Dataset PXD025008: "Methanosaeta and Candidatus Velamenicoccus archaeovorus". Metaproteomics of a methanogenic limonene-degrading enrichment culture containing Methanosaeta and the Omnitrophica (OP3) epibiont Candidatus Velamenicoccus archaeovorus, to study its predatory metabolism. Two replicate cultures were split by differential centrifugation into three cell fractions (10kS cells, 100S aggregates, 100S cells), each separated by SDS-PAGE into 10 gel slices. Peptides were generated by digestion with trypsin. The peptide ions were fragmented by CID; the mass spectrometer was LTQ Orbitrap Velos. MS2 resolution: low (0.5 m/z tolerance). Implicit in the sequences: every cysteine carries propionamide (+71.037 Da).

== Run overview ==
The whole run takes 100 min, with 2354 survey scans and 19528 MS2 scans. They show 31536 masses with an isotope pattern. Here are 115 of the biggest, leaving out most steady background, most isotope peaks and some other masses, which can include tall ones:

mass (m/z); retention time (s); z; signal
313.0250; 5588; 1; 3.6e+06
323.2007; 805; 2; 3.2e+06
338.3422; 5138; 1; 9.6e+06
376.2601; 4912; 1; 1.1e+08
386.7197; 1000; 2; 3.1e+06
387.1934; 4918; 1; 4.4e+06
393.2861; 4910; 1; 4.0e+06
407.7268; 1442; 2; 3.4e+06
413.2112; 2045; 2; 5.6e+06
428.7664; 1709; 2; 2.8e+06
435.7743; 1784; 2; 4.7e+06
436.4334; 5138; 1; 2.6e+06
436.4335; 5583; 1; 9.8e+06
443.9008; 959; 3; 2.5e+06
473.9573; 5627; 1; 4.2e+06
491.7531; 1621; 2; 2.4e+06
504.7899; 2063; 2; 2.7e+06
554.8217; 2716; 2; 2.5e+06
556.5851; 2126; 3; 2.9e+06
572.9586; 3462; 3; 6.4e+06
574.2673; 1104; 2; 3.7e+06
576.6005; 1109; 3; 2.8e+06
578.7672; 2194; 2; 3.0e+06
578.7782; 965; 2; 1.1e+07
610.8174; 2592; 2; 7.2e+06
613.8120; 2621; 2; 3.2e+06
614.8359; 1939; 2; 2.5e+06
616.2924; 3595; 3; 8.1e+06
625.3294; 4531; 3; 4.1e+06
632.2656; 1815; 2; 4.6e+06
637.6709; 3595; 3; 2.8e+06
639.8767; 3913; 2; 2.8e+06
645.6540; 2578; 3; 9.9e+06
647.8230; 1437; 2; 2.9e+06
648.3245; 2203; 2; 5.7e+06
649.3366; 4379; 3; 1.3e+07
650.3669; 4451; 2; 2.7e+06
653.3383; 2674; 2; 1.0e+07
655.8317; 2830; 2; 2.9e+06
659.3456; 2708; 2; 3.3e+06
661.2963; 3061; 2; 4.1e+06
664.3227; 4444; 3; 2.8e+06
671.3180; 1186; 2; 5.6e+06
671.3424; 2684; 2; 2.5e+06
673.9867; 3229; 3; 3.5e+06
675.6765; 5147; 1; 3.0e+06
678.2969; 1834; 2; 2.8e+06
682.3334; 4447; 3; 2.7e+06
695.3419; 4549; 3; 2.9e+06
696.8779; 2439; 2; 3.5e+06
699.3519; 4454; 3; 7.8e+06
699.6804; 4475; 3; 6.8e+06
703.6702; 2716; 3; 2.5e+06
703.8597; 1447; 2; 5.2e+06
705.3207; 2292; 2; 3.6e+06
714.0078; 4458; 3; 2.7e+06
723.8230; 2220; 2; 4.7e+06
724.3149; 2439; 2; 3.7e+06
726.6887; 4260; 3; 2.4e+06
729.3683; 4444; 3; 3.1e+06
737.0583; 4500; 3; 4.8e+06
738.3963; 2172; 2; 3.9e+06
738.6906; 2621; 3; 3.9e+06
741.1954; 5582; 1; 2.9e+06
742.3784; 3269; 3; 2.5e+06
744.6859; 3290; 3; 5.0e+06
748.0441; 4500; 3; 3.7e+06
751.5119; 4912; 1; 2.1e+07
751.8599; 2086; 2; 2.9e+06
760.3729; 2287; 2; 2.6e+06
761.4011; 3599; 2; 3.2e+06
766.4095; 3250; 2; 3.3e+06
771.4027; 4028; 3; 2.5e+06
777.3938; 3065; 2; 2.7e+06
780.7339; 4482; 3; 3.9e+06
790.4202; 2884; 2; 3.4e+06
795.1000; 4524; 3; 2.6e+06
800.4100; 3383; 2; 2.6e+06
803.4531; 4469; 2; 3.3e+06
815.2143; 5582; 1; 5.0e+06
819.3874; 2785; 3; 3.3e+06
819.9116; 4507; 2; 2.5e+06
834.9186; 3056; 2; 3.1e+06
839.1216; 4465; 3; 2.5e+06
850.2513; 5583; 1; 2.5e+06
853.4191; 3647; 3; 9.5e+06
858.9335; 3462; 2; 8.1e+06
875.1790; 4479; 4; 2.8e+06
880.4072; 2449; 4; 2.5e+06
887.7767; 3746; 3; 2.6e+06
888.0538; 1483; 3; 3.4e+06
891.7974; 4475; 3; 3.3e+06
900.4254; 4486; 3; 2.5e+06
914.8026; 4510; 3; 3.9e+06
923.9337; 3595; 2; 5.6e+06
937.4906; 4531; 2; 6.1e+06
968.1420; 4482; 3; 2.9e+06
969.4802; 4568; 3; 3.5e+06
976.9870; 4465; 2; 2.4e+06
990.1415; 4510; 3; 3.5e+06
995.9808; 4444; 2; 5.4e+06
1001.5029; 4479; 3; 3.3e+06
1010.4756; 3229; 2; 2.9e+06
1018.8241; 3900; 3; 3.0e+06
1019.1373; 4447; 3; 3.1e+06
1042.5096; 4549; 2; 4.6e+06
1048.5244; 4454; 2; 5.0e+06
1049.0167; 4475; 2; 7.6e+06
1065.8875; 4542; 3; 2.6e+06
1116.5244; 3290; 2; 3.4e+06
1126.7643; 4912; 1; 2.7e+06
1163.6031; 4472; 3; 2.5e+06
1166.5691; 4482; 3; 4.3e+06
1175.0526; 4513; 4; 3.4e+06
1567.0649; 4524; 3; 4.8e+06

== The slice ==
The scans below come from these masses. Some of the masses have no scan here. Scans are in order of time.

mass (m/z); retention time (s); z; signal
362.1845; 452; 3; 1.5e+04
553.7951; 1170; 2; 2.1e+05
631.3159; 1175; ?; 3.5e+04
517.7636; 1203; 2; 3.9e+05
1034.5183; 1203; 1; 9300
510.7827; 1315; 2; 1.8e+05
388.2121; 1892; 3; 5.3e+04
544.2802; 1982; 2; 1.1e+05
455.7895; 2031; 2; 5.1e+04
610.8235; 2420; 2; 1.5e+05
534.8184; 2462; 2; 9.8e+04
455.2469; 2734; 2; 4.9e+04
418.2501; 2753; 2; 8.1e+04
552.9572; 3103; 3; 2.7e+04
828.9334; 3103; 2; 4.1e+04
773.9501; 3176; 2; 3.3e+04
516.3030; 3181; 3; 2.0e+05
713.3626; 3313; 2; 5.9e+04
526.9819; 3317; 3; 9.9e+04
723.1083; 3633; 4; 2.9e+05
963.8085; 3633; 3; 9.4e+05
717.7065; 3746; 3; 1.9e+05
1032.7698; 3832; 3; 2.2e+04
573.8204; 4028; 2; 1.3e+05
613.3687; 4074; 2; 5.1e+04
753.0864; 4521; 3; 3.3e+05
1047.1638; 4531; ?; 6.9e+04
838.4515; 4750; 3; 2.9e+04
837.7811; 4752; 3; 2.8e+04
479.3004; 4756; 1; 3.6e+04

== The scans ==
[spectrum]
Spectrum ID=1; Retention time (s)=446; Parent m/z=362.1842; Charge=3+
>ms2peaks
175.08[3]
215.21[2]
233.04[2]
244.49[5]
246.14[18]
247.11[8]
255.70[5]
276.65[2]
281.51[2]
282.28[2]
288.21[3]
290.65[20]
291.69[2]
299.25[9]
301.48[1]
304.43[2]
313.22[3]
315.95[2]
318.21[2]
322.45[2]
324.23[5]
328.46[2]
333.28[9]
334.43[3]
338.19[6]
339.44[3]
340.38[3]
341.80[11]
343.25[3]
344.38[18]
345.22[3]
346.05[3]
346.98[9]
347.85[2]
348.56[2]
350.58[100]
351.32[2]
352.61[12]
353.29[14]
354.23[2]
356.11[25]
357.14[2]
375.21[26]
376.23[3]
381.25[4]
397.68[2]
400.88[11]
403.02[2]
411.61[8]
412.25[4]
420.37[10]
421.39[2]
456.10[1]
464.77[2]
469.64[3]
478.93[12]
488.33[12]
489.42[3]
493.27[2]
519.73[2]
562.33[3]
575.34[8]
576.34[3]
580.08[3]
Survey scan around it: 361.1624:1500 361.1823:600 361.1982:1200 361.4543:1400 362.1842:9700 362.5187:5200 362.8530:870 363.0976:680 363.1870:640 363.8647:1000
Peak labels: 175.08: y1+ +R, 246.14: y2+ +A, 375.21: y3+ +E, 488.33: y4+ +L, 575.34: y5+ +S, 288.21: y5++, 352.61: y6++ +E, 478.93: y8++ +DH, 381.25: b3+ +KDH, 299.25: b5++ +ES, 420.37: b7++ +LE, 376.23: y3+ M+1, 489.42: y4+ M+1, 576.34: y5+ M+1
Possible identities:
#1 KDHESLEAR (99%)

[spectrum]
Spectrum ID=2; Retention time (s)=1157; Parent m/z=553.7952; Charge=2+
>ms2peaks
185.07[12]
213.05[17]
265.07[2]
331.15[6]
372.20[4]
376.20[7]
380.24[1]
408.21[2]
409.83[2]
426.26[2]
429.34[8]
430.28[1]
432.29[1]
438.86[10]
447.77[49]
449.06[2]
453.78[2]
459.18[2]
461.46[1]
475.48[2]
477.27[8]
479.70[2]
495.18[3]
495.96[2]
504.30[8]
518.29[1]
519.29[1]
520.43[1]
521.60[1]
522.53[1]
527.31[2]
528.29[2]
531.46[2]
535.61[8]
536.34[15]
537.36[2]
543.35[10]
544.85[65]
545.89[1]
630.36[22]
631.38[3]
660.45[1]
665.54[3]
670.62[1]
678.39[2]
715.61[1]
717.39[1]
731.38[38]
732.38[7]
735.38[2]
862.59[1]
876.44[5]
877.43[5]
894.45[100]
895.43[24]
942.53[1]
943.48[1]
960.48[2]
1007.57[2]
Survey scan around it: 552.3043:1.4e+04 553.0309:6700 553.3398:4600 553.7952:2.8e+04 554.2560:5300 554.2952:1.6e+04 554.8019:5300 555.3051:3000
Peak labels: 372.20: y4+, 429.34: y5+ +G, 543.35: y6+ +N, 630.36: y7+ +S, 731.38: y8+ +T, 894.45: y9+ +Y, 447.77: y9++, 504.30: y10++ +L, 213.05: b2+ +VL, 376.20: b3+ +Y, 477.27: b4+ +T, 678.39: b6+ +SN, 960.48: b10+, 876.44: y9-H2O+, 438.86: y9-H2O++, 185.07: a2+, 536.34: a5+, 544.85: prec-H2O++, 430.28: y5+ M+1, 631.38: y7+ M+1, 732.38: y8+ M+1, 895.43: y9+ M+1
Possible identities:
#1 VLYTSNGPGAK (99%)

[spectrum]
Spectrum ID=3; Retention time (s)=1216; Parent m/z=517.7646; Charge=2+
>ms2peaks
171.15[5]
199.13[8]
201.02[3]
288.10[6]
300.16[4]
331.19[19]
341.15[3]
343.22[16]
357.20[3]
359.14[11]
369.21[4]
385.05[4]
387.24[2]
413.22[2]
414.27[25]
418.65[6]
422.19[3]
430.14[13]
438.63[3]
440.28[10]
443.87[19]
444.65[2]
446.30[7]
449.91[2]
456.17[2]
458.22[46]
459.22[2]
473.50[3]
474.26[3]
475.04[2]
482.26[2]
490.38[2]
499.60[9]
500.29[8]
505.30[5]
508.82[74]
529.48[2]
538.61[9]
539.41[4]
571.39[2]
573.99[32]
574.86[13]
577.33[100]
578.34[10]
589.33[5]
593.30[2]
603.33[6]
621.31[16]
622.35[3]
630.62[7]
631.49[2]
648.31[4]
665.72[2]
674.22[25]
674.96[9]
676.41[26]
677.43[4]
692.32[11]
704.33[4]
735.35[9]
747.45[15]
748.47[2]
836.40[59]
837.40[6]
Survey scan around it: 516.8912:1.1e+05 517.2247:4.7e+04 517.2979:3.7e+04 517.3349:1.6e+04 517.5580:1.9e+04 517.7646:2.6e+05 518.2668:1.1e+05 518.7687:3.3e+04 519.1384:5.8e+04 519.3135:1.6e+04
Peak labels: 343.22: y3+ +PAR, 414.27: y4+ +A, 577.33: y5+ +Y, 676.41: y6+ +V, 747.45: y7+ +A, 288.10: b3+ +TGE, 359.14: b4+ +A, 458.22: b5+ +V, 621.31: b6+ +Y, 692.32: b7+ +A, 341.15: b4-H2O+, 440.28: b5-H2O+, 603.33: b6-H2O+, 331.19: a4+, 593.30: a6+, 508.82: prec-H2O++, 459.22: b5+ M+1, 578.34: y5+ M+1, 622.35: b6+ M+1, 677.43: y6+ M+1, 748.47: y7+ M+1
Possible identities:
#1 TGEAVYAPAR (99%)

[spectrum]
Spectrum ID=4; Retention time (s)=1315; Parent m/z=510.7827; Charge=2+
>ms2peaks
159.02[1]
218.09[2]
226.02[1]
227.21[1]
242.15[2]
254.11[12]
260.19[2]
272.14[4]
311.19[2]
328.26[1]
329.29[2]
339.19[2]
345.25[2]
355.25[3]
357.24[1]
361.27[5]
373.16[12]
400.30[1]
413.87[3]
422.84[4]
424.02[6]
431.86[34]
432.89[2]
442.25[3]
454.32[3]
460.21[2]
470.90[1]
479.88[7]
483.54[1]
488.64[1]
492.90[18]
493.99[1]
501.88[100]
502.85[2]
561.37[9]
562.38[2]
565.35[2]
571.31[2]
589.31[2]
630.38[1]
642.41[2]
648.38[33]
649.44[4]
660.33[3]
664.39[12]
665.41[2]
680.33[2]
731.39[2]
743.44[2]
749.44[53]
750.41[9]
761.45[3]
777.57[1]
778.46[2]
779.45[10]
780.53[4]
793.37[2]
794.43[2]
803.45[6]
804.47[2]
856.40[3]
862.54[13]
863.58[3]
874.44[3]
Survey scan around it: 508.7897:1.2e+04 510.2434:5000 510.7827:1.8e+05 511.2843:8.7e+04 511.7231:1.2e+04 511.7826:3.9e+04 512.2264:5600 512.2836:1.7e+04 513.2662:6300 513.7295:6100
Peak labels: 361.27: y3+ +TIK, 561.37: y5+ +EA, 648.38: y6+ +S, 749.44: y7+ +T, 862.54: y8+ +I, 431.86: y8++, 272.14: b3+ +GTI, 373.16: b4+ +T, 460.21: b5+ +S, 660.33: b7+ +EA, 761.45: b8+ +T, 874.44: b9+ +I, 242.15: y2-H2O+, 731.39: y7-H2O+, 254.11: b3-H2O+, 355.25: b4-H2O+, 442.25: b5-H2O+, 642.41: b7-H2O+, 856.40: b9-H2O+, 501.88: prec-H2O++, 562.38: y5+ M+1, 649.44: y6+ M+1, 750.41: y7+ M+1, 863.58: y8+ M+1
Possible identities:
#1 GTITSEATIK (99%)

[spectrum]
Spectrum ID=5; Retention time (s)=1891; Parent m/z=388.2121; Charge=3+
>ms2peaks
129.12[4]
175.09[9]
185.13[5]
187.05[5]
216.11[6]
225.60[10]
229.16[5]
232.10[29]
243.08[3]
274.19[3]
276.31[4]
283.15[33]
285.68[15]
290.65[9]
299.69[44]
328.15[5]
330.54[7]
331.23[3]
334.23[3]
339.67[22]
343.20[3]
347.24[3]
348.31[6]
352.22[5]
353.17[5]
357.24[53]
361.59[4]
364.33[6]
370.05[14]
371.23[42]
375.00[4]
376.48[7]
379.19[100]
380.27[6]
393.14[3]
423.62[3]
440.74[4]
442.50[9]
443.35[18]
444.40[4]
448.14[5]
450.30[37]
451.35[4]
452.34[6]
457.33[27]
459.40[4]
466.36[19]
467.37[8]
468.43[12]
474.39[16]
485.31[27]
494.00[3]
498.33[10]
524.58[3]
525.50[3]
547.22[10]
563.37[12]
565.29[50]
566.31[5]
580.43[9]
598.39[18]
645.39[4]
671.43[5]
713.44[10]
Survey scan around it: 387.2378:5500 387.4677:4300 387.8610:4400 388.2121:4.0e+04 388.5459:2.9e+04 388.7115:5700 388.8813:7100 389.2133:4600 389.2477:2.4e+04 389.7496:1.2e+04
Peak labels: 175.09: y1+ +R, 232.10: y2+ +G, 379.19: y3+ +F, 450.30: y4+ +A, 225.60: y4++, 565.29: y5+ +D, 283.15: y5++, 339.67: y6++ +L, 474.39: y9++ +TPA, 216.11: b2+ +SK, 485.31: b5+ +TPA, 598.39: b6+ +L, 299.69: b6++, 713.44: b7+ +D, 357.24: b7++, 466.36: b9++ +AF, 457.33: b9-H2O++ or a5+, 380.27: y3+ M+1, 451.35: y4+ M+1, 566.31: y5+ M+1
Possible identities:
#1 SKTPALDAFGR (99%)

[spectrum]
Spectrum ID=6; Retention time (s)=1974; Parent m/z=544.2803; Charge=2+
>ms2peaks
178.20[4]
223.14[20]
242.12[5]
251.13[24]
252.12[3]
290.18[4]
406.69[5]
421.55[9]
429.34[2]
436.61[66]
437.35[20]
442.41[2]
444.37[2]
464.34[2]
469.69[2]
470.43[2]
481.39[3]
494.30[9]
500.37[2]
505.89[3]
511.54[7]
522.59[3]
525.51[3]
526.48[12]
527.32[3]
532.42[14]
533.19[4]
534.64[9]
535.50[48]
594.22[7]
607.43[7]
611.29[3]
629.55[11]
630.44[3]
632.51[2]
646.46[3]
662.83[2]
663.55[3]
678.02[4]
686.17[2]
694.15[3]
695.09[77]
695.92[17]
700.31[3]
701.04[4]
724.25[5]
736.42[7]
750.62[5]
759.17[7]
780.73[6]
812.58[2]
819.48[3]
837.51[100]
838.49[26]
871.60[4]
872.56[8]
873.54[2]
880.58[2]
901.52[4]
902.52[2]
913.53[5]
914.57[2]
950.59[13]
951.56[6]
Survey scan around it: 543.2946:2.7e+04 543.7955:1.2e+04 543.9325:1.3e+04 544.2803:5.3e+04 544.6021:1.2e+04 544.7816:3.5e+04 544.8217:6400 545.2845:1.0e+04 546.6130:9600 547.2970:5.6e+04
Peak labels: 290.18: y2+ +DR, 437.35: y3+ +F, 494.30: y4+ +G, 607.43: y5+ +L, 736.42: y6+ +E, 837.51: y7+ +T, 950.59: y8+ +I, 251.13: b2+ +HI, 481.39: b4+ +TE, 913.53: b8+, 819.48: y7-H2O+, 223.14: a2+, 535.50: prec-H2O++, 838.49: y7+ M+1, 914.57: b8+ M+1, 951.56: y8+ M+1
Possible identities:
#1 HITELGFDR (99%)

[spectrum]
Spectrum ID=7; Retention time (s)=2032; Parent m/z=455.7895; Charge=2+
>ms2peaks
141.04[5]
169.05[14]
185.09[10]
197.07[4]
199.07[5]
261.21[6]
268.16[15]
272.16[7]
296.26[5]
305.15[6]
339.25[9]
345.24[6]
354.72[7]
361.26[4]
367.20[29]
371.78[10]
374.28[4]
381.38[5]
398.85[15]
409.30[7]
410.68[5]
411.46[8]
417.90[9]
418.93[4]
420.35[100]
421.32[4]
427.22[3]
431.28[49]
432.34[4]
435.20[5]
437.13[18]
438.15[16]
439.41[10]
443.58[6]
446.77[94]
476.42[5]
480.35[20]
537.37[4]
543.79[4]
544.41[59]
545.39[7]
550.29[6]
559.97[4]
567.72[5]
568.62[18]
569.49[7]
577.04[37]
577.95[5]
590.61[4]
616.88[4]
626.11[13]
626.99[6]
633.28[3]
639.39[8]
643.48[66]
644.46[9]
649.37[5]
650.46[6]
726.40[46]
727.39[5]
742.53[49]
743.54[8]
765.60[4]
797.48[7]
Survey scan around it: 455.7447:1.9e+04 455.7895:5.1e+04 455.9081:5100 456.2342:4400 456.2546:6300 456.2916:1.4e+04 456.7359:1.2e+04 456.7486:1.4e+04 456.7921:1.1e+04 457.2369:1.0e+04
Peak labels: 261.21: y2+ +NK, 374.28: y3+ +L, 431.28: y4+ +G, 544.41: y5+ +L, 643.48: y6+ +V, 742.53: y7+ +V, 371.78: y7++, 420.35: y8++ +P, 169.05: b2+ +AP, 268.16: b3+ +V, 367.20: b4+ +V, 480.35: b5+ +L, 537.37: b6+ +G, 650.46: b7+ +L, 141.04: a2+, 339.25: a4+, 446.77: prec-H2O++, 432.34: y4+ M+1, 545.39: y5+ M+1, 644.46: y6+ M+1, 743.54: y7+ M+1
Possible identities:
#1 APVVLGLNK (99%)

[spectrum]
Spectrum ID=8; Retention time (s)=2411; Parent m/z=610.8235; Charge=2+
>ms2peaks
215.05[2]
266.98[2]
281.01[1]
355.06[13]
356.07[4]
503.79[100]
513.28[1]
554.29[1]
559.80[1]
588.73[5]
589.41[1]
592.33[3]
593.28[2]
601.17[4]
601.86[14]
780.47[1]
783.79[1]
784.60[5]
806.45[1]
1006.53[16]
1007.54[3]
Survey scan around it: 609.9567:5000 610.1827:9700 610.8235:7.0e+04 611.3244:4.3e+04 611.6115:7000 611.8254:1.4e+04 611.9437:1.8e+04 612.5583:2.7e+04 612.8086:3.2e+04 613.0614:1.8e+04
Peak labels: 1006.53: y8+, 503.79: y8++, 601.86: prec-H2O++, 1007.54: y8+ M+1
Possible identities:
#1 LTPEEYEIVK (90%)

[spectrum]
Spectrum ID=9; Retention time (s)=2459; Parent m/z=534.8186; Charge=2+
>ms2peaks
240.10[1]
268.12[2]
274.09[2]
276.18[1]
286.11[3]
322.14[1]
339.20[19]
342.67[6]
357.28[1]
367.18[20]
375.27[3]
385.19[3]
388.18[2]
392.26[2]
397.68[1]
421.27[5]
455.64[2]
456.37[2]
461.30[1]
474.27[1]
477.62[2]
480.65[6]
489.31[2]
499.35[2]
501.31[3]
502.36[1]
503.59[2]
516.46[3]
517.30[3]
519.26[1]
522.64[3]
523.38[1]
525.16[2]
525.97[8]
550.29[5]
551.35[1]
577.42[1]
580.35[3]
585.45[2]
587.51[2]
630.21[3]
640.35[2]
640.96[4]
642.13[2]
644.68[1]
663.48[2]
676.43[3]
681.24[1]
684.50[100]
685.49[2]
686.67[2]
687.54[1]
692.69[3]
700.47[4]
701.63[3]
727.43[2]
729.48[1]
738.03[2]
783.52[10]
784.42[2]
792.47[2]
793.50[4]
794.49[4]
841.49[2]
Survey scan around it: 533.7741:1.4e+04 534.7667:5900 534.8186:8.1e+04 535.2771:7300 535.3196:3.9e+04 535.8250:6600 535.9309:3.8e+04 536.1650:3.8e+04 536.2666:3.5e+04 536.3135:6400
Peak labels: 375.27: y3+ +VEK, 684.50: y6+ +PLV, 783.52: y7+ +V, 286.11: b3+ +EGV, 385.19: b4+ +V, 793.50: b8+, 367.18: b4-H2O+, 676.43: b7-H2O+, 525.97: prec-H2O++, 685.49: y6+ M+1, 784.42: y7+ M+1
Possible identities:
#1 EGVVPLVVEK (99%)

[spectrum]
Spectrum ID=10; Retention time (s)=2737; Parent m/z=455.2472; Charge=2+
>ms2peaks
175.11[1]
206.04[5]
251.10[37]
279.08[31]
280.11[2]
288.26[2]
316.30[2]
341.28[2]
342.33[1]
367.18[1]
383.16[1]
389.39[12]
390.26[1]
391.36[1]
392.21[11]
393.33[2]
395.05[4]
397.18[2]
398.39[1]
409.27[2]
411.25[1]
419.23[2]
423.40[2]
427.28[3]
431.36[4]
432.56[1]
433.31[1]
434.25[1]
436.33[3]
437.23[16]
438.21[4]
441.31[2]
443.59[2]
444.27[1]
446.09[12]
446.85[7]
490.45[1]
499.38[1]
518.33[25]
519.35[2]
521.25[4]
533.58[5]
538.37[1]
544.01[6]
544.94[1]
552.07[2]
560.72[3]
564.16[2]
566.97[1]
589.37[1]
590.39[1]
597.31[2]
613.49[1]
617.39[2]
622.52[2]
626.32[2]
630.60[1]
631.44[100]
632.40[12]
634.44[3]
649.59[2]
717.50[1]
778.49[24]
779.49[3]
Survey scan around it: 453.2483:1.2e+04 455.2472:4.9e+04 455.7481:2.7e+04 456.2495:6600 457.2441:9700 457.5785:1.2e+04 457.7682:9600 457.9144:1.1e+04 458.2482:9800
Peak labels: 389.39: y3+ +TIR, 518.33: y4+ +E, 631.44: y5+ +L, 778.49: y6+ +F, 279.08: b2+ +MF, 392.21: b3+ +L, 521.25: b4+ +E, 251.10: a2+, 446.09: prec-H2O++, 390.26: y3+ M+1, 393.33: b3+ M+1, 519.35: y4+ M+1, 632.40: y5+ M+1, 779.49: y6+ M+1
Possible identities:
#1 MFLETIR (99%)

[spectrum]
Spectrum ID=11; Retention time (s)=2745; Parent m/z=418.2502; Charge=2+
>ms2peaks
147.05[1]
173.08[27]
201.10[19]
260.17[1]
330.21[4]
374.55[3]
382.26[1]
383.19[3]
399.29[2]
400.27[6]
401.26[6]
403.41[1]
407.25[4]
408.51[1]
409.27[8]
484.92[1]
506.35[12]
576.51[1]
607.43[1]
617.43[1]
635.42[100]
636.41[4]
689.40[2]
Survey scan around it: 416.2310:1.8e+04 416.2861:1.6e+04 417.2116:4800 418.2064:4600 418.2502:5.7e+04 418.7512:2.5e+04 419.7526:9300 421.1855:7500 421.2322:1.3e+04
Peak labels: 260.17: y2+ +LK, 407.25: y3+ +F, 506.35: y4+ +V, 635.42: y5+ +E, 201.10: b2+ +SL, 330.21: b3+ +E, 689.40: b6+ +VFL, 173.08: a2+, 401.26: a4+, 409.27: prec-H2O++, 636.41: y5+ M+1
Possible identities:
#1 SLEVFLK (99%)

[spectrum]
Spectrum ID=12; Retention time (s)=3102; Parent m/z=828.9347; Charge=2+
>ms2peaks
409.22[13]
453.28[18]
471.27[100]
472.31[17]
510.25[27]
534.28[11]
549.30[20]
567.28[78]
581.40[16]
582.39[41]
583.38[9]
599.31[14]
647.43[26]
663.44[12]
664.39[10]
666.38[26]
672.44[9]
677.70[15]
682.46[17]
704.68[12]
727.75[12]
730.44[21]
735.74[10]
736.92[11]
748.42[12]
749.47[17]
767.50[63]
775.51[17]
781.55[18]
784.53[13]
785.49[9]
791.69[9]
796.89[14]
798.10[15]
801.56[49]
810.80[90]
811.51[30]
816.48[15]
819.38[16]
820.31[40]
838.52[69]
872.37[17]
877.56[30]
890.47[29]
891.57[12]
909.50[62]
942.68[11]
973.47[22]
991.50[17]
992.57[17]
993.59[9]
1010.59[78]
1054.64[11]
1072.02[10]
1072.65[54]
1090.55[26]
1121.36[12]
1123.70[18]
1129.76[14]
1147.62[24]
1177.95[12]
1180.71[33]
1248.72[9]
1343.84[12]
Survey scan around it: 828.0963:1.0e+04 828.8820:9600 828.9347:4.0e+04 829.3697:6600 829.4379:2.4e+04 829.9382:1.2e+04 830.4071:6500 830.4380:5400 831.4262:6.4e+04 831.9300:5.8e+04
Peak labels: 409.22: y3+ +SFR, 510.25: y4+ +T, 567.28: y5+ +G, 666.38: y6+ +V, 767.50: y7+ +T, 838.52: y8+ +A, 909.50: y9+ +A, 1010.59: y10+ +T, 1123.70: y11+ +L, 1180.71: y12+ +G, 1343.84: y13+ +Y, 672.44: y13++, 736.92: y14++ +E, 534.28: b5+, 647.43: b6+ +L, 748.42: b7+ +T, 819.38: b8+ +A, 890.47: b9+ +A, 991.50: b10+ +T, 1090.55: b11+ +V, 1147.62: b12+ +G, 1248.72: b13+ +T, 549.30: y5-H2O+, 992.57: y10-H2O+, 730.44: b7-H2O+, 973.47: b10-H2O+, 1072.65: b11-H2O+, 820.31: prec-H2O++, 891.57: b9+ M+1, 993.59: y10-H2O+ M+1
Possible identities:
#1 IAEYGLTAATVGTSFR (99%)

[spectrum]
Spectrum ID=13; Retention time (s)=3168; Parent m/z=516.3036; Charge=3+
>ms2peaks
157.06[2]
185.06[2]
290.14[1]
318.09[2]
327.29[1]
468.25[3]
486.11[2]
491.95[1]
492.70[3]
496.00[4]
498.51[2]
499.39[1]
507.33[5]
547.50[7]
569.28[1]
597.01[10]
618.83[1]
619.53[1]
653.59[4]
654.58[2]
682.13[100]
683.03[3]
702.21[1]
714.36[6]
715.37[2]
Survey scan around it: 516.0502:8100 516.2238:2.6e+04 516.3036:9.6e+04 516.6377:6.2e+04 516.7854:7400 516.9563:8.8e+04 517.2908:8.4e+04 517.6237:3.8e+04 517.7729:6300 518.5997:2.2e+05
Peak labels: 547.50: y9++, 597.01: y10++ +V, 653.59: y11++ +I, 682.13: y12++ +G, 492.70: y13+++ +L, 185.06: b2+ +AL
Possible identities:
#1 ALGIVPHEDTLLLR (90%)

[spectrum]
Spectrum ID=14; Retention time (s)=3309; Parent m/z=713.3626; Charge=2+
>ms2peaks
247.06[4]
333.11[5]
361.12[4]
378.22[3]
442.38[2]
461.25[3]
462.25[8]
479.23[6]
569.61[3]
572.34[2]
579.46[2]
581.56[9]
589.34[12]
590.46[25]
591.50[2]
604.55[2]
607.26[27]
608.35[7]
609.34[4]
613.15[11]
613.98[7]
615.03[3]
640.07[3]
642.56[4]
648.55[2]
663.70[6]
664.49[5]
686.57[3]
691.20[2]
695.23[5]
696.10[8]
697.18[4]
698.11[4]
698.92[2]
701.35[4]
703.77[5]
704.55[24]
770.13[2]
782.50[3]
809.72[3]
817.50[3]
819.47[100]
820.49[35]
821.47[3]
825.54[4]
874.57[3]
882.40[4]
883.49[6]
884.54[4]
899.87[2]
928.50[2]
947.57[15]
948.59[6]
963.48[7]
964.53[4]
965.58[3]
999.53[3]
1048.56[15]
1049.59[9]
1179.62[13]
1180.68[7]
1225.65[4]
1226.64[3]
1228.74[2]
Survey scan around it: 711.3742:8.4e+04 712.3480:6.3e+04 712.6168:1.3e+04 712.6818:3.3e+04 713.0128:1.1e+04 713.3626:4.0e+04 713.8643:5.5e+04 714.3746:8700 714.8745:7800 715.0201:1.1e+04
Peak labels: 333.11: y3+ +ASR, 462.25: y4+ +E, 609.34: y5+ +F, 819.47: y7+ +PL, 947.57: y8+ +Q, 1048.56: y9+ +T, 1179.62: y10+ +M, 590.46: y10++, 247.06: b2+ +FV, 378.22: b3+ +M, 479.23: b4+ +T, 607.26: b5+ +Q, 817.50: b7+ +PL, 964.53: b8+ +F, 581.56: y10-H2O++, 461.25: b4-H2O+, 589.34: b5-H2O+, 704.55: prec-H2O++, 608.35: b5+ M+1, 820.49: y7+ M+1, 948.59: y8+ M+1, 965.58: b8+ M+1, 1049.59: y9+ M+1, 1180.68: y10+ M+1
Possible identities:
#1 FVMTQPLFEASR (99%)

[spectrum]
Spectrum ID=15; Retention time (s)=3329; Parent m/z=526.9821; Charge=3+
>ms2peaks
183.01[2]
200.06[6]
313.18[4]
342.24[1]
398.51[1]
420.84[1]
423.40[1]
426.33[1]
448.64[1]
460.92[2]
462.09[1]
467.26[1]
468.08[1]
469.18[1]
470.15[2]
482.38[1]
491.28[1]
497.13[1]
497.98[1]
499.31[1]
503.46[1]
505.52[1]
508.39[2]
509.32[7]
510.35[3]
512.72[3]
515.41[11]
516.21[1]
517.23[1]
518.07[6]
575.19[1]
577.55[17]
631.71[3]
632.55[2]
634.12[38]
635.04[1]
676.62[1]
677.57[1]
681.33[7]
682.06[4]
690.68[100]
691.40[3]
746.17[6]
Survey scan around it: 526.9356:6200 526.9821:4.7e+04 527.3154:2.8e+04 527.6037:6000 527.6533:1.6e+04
Peak labels: 512.72: y9++, 577.55: y10++ +E, 634.12: y11++ +I, 690.68: y12++ +L, 200.06: b2+ +AQ, 313.18: b3+ +L, 509.32: y5-H2O+
Possible identities:
#1 AQLIEEVIRPALAR (99%)

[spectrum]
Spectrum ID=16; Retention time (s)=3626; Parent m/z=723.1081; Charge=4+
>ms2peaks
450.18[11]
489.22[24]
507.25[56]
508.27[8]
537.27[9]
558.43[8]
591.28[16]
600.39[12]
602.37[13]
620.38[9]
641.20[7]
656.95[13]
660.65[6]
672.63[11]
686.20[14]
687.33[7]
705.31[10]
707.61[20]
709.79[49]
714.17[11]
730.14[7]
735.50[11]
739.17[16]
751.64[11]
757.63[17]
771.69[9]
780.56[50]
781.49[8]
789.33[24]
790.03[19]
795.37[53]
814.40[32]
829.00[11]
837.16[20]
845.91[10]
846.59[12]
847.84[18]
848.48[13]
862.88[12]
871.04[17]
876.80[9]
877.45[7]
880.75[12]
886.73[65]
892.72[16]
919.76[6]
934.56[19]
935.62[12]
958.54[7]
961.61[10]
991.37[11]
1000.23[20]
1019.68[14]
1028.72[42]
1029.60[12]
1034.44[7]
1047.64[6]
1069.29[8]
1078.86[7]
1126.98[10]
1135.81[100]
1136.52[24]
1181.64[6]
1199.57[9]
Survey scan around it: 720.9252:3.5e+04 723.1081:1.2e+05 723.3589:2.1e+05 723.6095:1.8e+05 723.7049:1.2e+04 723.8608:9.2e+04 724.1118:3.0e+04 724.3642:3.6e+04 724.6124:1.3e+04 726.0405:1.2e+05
Peak labels: 450.18: y4+, 507.25: y5+ +G, 620.38: y6+ +L, 735.50: y7+ +D, 739.17: y14++, 789.33: y15++ +T, 845.91: y16++ +I, 919.76: y17++ +F, 892.72: y25+++, 1199.57: b11+, 707.61: b13++ +IT, 1000.23: b18++, 1028.72: b19++ +G, 1135.81: b21++ +VD, 489.22: y5-H2O+, 602.37: y6-H2O+, 780.56: y15-H2O++, 1034.44: b10-H2O+, 1181.64: b11-H2O+, 1019.68: b19-H2O++, 934.56: b17-H2O++ or b9-NH3+, 508.27: y5+ M+1
Possible identities:
#1 LTATDGQTYTFITDNDKIGVDLGTSSR (90%)

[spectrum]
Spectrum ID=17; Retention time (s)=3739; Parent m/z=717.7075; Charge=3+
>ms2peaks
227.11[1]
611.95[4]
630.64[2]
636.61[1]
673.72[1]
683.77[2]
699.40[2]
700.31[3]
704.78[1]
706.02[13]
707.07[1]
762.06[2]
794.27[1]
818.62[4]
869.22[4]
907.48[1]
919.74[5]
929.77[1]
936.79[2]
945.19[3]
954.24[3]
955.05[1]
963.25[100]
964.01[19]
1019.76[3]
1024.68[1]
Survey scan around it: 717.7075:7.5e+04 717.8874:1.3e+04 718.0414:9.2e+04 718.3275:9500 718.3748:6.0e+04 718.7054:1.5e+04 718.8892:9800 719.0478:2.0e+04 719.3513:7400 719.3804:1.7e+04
Peak labels: 762.06: y12++, 818.62: y13++ +L, 869.22: y14++ +T, 919.74: y15++ +T, 963.25: y16++ +S, 1019.76: y17++ +I
Possible identities:
#1 LISTTLDEEEIFQKLDEK (90%)

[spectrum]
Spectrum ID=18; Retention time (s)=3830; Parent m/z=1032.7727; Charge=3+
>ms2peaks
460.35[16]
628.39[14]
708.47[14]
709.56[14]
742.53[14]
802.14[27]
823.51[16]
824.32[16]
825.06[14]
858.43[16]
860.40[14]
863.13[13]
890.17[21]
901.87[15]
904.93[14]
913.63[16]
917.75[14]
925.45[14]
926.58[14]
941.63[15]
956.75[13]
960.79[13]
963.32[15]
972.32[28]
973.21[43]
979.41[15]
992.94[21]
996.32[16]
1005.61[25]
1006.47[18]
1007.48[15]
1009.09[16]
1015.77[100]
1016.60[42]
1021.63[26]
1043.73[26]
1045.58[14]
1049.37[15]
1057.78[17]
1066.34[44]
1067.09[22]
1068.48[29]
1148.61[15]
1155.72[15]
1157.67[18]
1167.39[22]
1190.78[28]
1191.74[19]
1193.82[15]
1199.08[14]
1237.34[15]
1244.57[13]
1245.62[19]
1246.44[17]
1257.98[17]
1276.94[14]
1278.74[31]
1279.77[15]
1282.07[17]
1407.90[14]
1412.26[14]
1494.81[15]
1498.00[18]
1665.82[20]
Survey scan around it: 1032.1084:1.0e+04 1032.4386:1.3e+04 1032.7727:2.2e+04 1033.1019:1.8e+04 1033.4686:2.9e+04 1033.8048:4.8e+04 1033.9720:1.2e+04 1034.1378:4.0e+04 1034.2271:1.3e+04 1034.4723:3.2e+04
Peak labels: none made
Possible identities: no peptide assigned

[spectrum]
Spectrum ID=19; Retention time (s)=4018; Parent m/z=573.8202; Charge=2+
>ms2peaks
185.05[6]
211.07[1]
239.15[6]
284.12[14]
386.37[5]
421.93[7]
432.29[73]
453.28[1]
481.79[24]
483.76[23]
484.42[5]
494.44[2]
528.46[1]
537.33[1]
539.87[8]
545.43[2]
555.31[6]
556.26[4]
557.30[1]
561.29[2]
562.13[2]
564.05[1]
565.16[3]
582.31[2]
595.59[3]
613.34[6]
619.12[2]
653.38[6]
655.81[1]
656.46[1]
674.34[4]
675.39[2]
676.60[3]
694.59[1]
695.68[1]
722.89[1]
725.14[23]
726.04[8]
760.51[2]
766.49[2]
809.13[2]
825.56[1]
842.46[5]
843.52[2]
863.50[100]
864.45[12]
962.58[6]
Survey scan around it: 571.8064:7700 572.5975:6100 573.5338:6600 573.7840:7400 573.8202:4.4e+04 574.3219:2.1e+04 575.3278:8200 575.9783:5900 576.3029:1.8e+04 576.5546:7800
Peak labels: 453.28: y3+ +MFR, 582.31: y4+ +E, 653.38: y5+ +A, 766.49: y6+ +L, 863.50: y7+ +P, 432.29: y7++, 962.58: y8+ +V, 481.79: y8++, 185.05: b2+ +AL, 284.12: b3+ +V, 864.45: y7+ M+1
Possible identities:
#1 ALVPLAEMFR (99%)

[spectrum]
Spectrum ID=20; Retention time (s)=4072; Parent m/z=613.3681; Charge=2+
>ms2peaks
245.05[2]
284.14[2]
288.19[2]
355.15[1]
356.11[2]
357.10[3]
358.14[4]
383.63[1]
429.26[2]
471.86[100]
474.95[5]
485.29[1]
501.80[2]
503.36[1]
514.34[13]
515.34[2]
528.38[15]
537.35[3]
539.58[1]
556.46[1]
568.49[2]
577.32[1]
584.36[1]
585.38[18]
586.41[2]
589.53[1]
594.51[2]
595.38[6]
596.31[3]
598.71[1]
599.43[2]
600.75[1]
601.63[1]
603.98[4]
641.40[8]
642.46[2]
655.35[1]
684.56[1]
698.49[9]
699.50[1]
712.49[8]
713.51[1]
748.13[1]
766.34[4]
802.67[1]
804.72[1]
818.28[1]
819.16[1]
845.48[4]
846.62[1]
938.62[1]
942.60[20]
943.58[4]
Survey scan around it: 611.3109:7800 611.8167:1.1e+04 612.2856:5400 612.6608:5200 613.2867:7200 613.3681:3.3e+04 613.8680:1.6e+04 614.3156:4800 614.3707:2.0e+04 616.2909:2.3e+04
Peak labels: 288.19: y2+ +LR, 514.34: y4+ +PE, 585.38: y5+ +A, 698.49: y6+ +I, 845.48: y7+ +F, 942.60: y8+ +P, 471.86: y8++, 528.38: b5+, 641.40: b6+ +I, 712.49: b7+ +A, 568.49: y5-NH3+, 515.34: y4+ M+1, 586.41: y5+ M+1, 642.46: b6+ M+1, 699.50: y6+ M+1, 713.51: b7+ M+1, 846.62: y7+ M+1, 943.58: y8+ M+1
Possible identities:
#1 LGLPFIAPELR (99%)

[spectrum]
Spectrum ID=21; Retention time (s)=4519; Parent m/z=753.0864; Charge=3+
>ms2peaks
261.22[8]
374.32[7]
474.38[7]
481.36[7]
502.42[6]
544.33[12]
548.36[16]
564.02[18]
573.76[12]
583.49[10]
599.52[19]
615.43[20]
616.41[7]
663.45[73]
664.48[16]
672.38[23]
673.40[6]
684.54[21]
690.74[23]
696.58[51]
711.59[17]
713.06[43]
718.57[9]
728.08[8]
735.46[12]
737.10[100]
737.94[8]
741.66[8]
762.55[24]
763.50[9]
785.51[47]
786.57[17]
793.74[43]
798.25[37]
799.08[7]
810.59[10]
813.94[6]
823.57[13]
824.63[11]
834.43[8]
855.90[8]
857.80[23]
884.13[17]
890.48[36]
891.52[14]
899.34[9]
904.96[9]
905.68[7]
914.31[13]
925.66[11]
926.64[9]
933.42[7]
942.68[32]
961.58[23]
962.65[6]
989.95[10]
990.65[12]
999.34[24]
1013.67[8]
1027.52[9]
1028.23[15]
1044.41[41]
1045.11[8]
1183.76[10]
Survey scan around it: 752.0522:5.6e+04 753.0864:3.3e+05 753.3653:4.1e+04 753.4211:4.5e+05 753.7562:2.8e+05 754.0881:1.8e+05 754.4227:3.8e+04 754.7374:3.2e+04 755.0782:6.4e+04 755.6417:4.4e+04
Peak labels: 261.22: y3+ +GGK, 374.32: y4+ +I, 548.36: y6+ +SS, 663.45: y7+ +D, 762.55: y8+ +V, 890.48: y9+ +Q, 961.58: y10+ +A, 481.36: y10++, 737.10: y15++, 793.74: y16++ +I, 857.80: y17++ +Q, 914.31: y18++ +I, 1044.41: y20++ +PY, 544.33: b5+, 672.38: b6+ +Q, 785.51: b7+ +I, 1183.76: b11+, 684.54: b13++ +LA, 798.25: b15++ +QV, 899.34: b17++ +DS, 942.68: b18++ +S, 999.34: b19++ +I, 1027.52: b20++ +G, 728.08: y15-H2O++, 583.49: b11-H2O++, 664.48: y7+ M+1, 673.40: b6+ M+1, 763.50: y8+ M+1, 786.57: b7+ M+1, 891.52: y9+ M+1, 962.65: y10+ M+1
Possible identities:
#1 GIPYIQIPTSLLAQVDSSIGGK (99%)

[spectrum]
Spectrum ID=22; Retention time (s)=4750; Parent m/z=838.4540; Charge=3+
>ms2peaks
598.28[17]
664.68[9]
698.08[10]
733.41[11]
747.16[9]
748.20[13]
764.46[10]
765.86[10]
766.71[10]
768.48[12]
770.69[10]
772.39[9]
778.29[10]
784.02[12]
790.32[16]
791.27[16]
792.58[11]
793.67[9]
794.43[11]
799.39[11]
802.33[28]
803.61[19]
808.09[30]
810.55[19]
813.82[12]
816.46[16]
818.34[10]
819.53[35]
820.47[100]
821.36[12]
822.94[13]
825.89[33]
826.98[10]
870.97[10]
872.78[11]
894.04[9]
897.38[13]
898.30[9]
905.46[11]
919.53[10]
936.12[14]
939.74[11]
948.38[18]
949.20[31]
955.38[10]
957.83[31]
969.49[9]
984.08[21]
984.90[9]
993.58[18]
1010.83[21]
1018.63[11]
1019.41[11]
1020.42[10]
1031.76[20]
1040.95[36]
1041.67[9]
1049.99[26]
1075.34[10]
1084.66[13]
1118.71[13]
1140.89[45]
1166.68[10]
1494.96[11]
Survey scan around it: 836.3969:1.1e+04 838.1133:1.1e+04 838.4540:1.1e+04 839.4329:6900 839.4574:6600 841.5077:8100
Peak labels: 733.41: y7+, 790.32: y8+ +G, 905.46: y9+ +D, 1018.63: y10+ +L, 808.09: y16++, 872.78: y17++ +E, 957.83: y19++ +GL, 598.28: b7+, 768.48: b9+ +GL, 897.38: b10+ +E, 1166.68: b13+ +GLV, 698.08: b15++ +DL, 1140.89: b24++, 772.39: y8-H2O+, 898.30: b10+ M+1
Possible identities:
#1 DAAGVLAGLEGLVDLVLDGGTTELGR with an M+2 precursor (90%)

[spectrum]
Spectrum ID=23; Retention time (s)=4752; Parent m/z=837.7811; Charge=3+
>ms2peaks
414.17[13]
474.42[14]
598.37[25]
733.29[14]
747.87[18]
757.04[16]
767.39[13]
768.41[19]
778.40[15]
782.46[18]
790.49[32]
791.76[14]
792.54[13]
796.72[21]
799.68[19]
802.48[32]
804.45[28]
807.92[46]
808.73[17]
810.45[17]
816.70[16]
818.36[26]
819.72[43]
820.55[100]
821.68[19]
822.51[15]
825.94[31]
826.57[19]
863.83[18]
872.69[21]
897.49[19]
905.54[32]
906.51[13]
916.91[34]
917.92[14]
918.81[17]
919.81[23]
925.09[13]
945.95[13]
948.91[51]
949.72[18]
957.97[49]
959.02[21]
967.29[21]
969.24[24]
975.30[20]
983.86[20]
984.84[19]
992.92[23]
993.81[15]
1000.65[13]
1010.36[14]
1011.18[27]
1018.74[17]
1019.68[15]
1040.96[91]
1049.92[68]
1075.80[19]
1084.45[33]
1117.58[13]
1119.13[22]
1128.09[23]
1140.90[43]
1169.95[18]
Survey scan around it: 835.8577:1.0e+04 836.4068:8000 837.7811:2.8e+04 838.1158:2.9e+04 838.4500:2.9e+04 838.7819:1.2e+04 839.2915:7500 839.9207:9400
Peak labels: 474.42: y4+, 733.29: y7+ +GTT, 790.49: y8+ +G, 905.54: y9+ +D, 1018.74: y10+ +L, 1117.58: y11+ +V, 807.92: y16++, 872.69: y17++ +E, 957.97: y19++ +GL, 1049.92: y21++ +LA, 414.17: b5+, 598.37: b7+ +LA, 768.41: b9+ +GL, 897.49: b10+ +E, 918.81: b20++, 969.24: b21++ +T, 1084.45: b23++ +TE, 1140.90: b24++ +L, 906.51: y9+ M+1
Possible identities:
#1 DAAGVLAGLEGLVDLVLDGGTTELGR (90%)

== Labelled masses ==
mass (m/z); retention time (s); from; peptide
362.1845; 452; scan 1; KDHESLEAR
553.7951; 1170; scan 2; VLYTSNGPGAK
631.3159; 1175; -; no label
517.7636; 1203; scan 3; TGEAVYAPAR
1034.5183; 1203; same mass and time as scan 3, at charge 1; TGEAVYAPAR
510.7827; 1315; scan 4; GTITSEATIK
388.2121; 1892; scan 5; SKTPALDAFGR
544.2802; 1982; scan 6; HITELGFDR
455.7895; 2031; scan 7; APVVLGLNK
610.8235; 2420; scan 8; LTPEEYEIVK
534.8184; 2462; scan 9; EGVVPLVVEK
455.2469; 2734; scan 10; MFLETIR
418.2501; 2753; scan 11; SLEVFLK
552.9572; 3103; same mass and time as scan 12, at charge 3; IAEYGLTAATVGTSFR
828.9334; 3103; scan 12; IAEYGLTAATVGTSFR
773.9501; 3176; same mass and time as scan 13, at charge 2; ALGIVPHEDTLLLR
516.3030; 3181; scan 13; ALGIVPHEDTLLLR
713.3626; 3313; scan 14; FVMTQPLFEASR
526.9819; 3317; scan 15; AQLIEEVIRPALAR
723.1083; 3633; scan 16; LTATDGQTYTFITDNDKIGVDLGTSSR
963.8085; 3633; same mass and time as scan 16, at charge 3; LTATDGQTYTFITDNDKIGVDLGTSSR
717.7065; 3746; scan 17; LISTTLDEEEIFQKLDEK
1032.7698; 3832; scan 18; no label
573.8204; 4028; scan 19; ALVPLAEMFR
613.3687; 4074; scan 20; LGLPFIAPELR
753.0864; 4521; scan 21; GIPYIQIPTSLLAQVDSSIGGK
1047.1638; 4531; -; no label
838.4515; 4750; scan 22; DAAGVLAGLEGLVDLVLDGGTTELGR with an M+2 precursor
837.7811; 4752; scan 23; DAAGVLAGLEGLVDLVLDGGTTELGR
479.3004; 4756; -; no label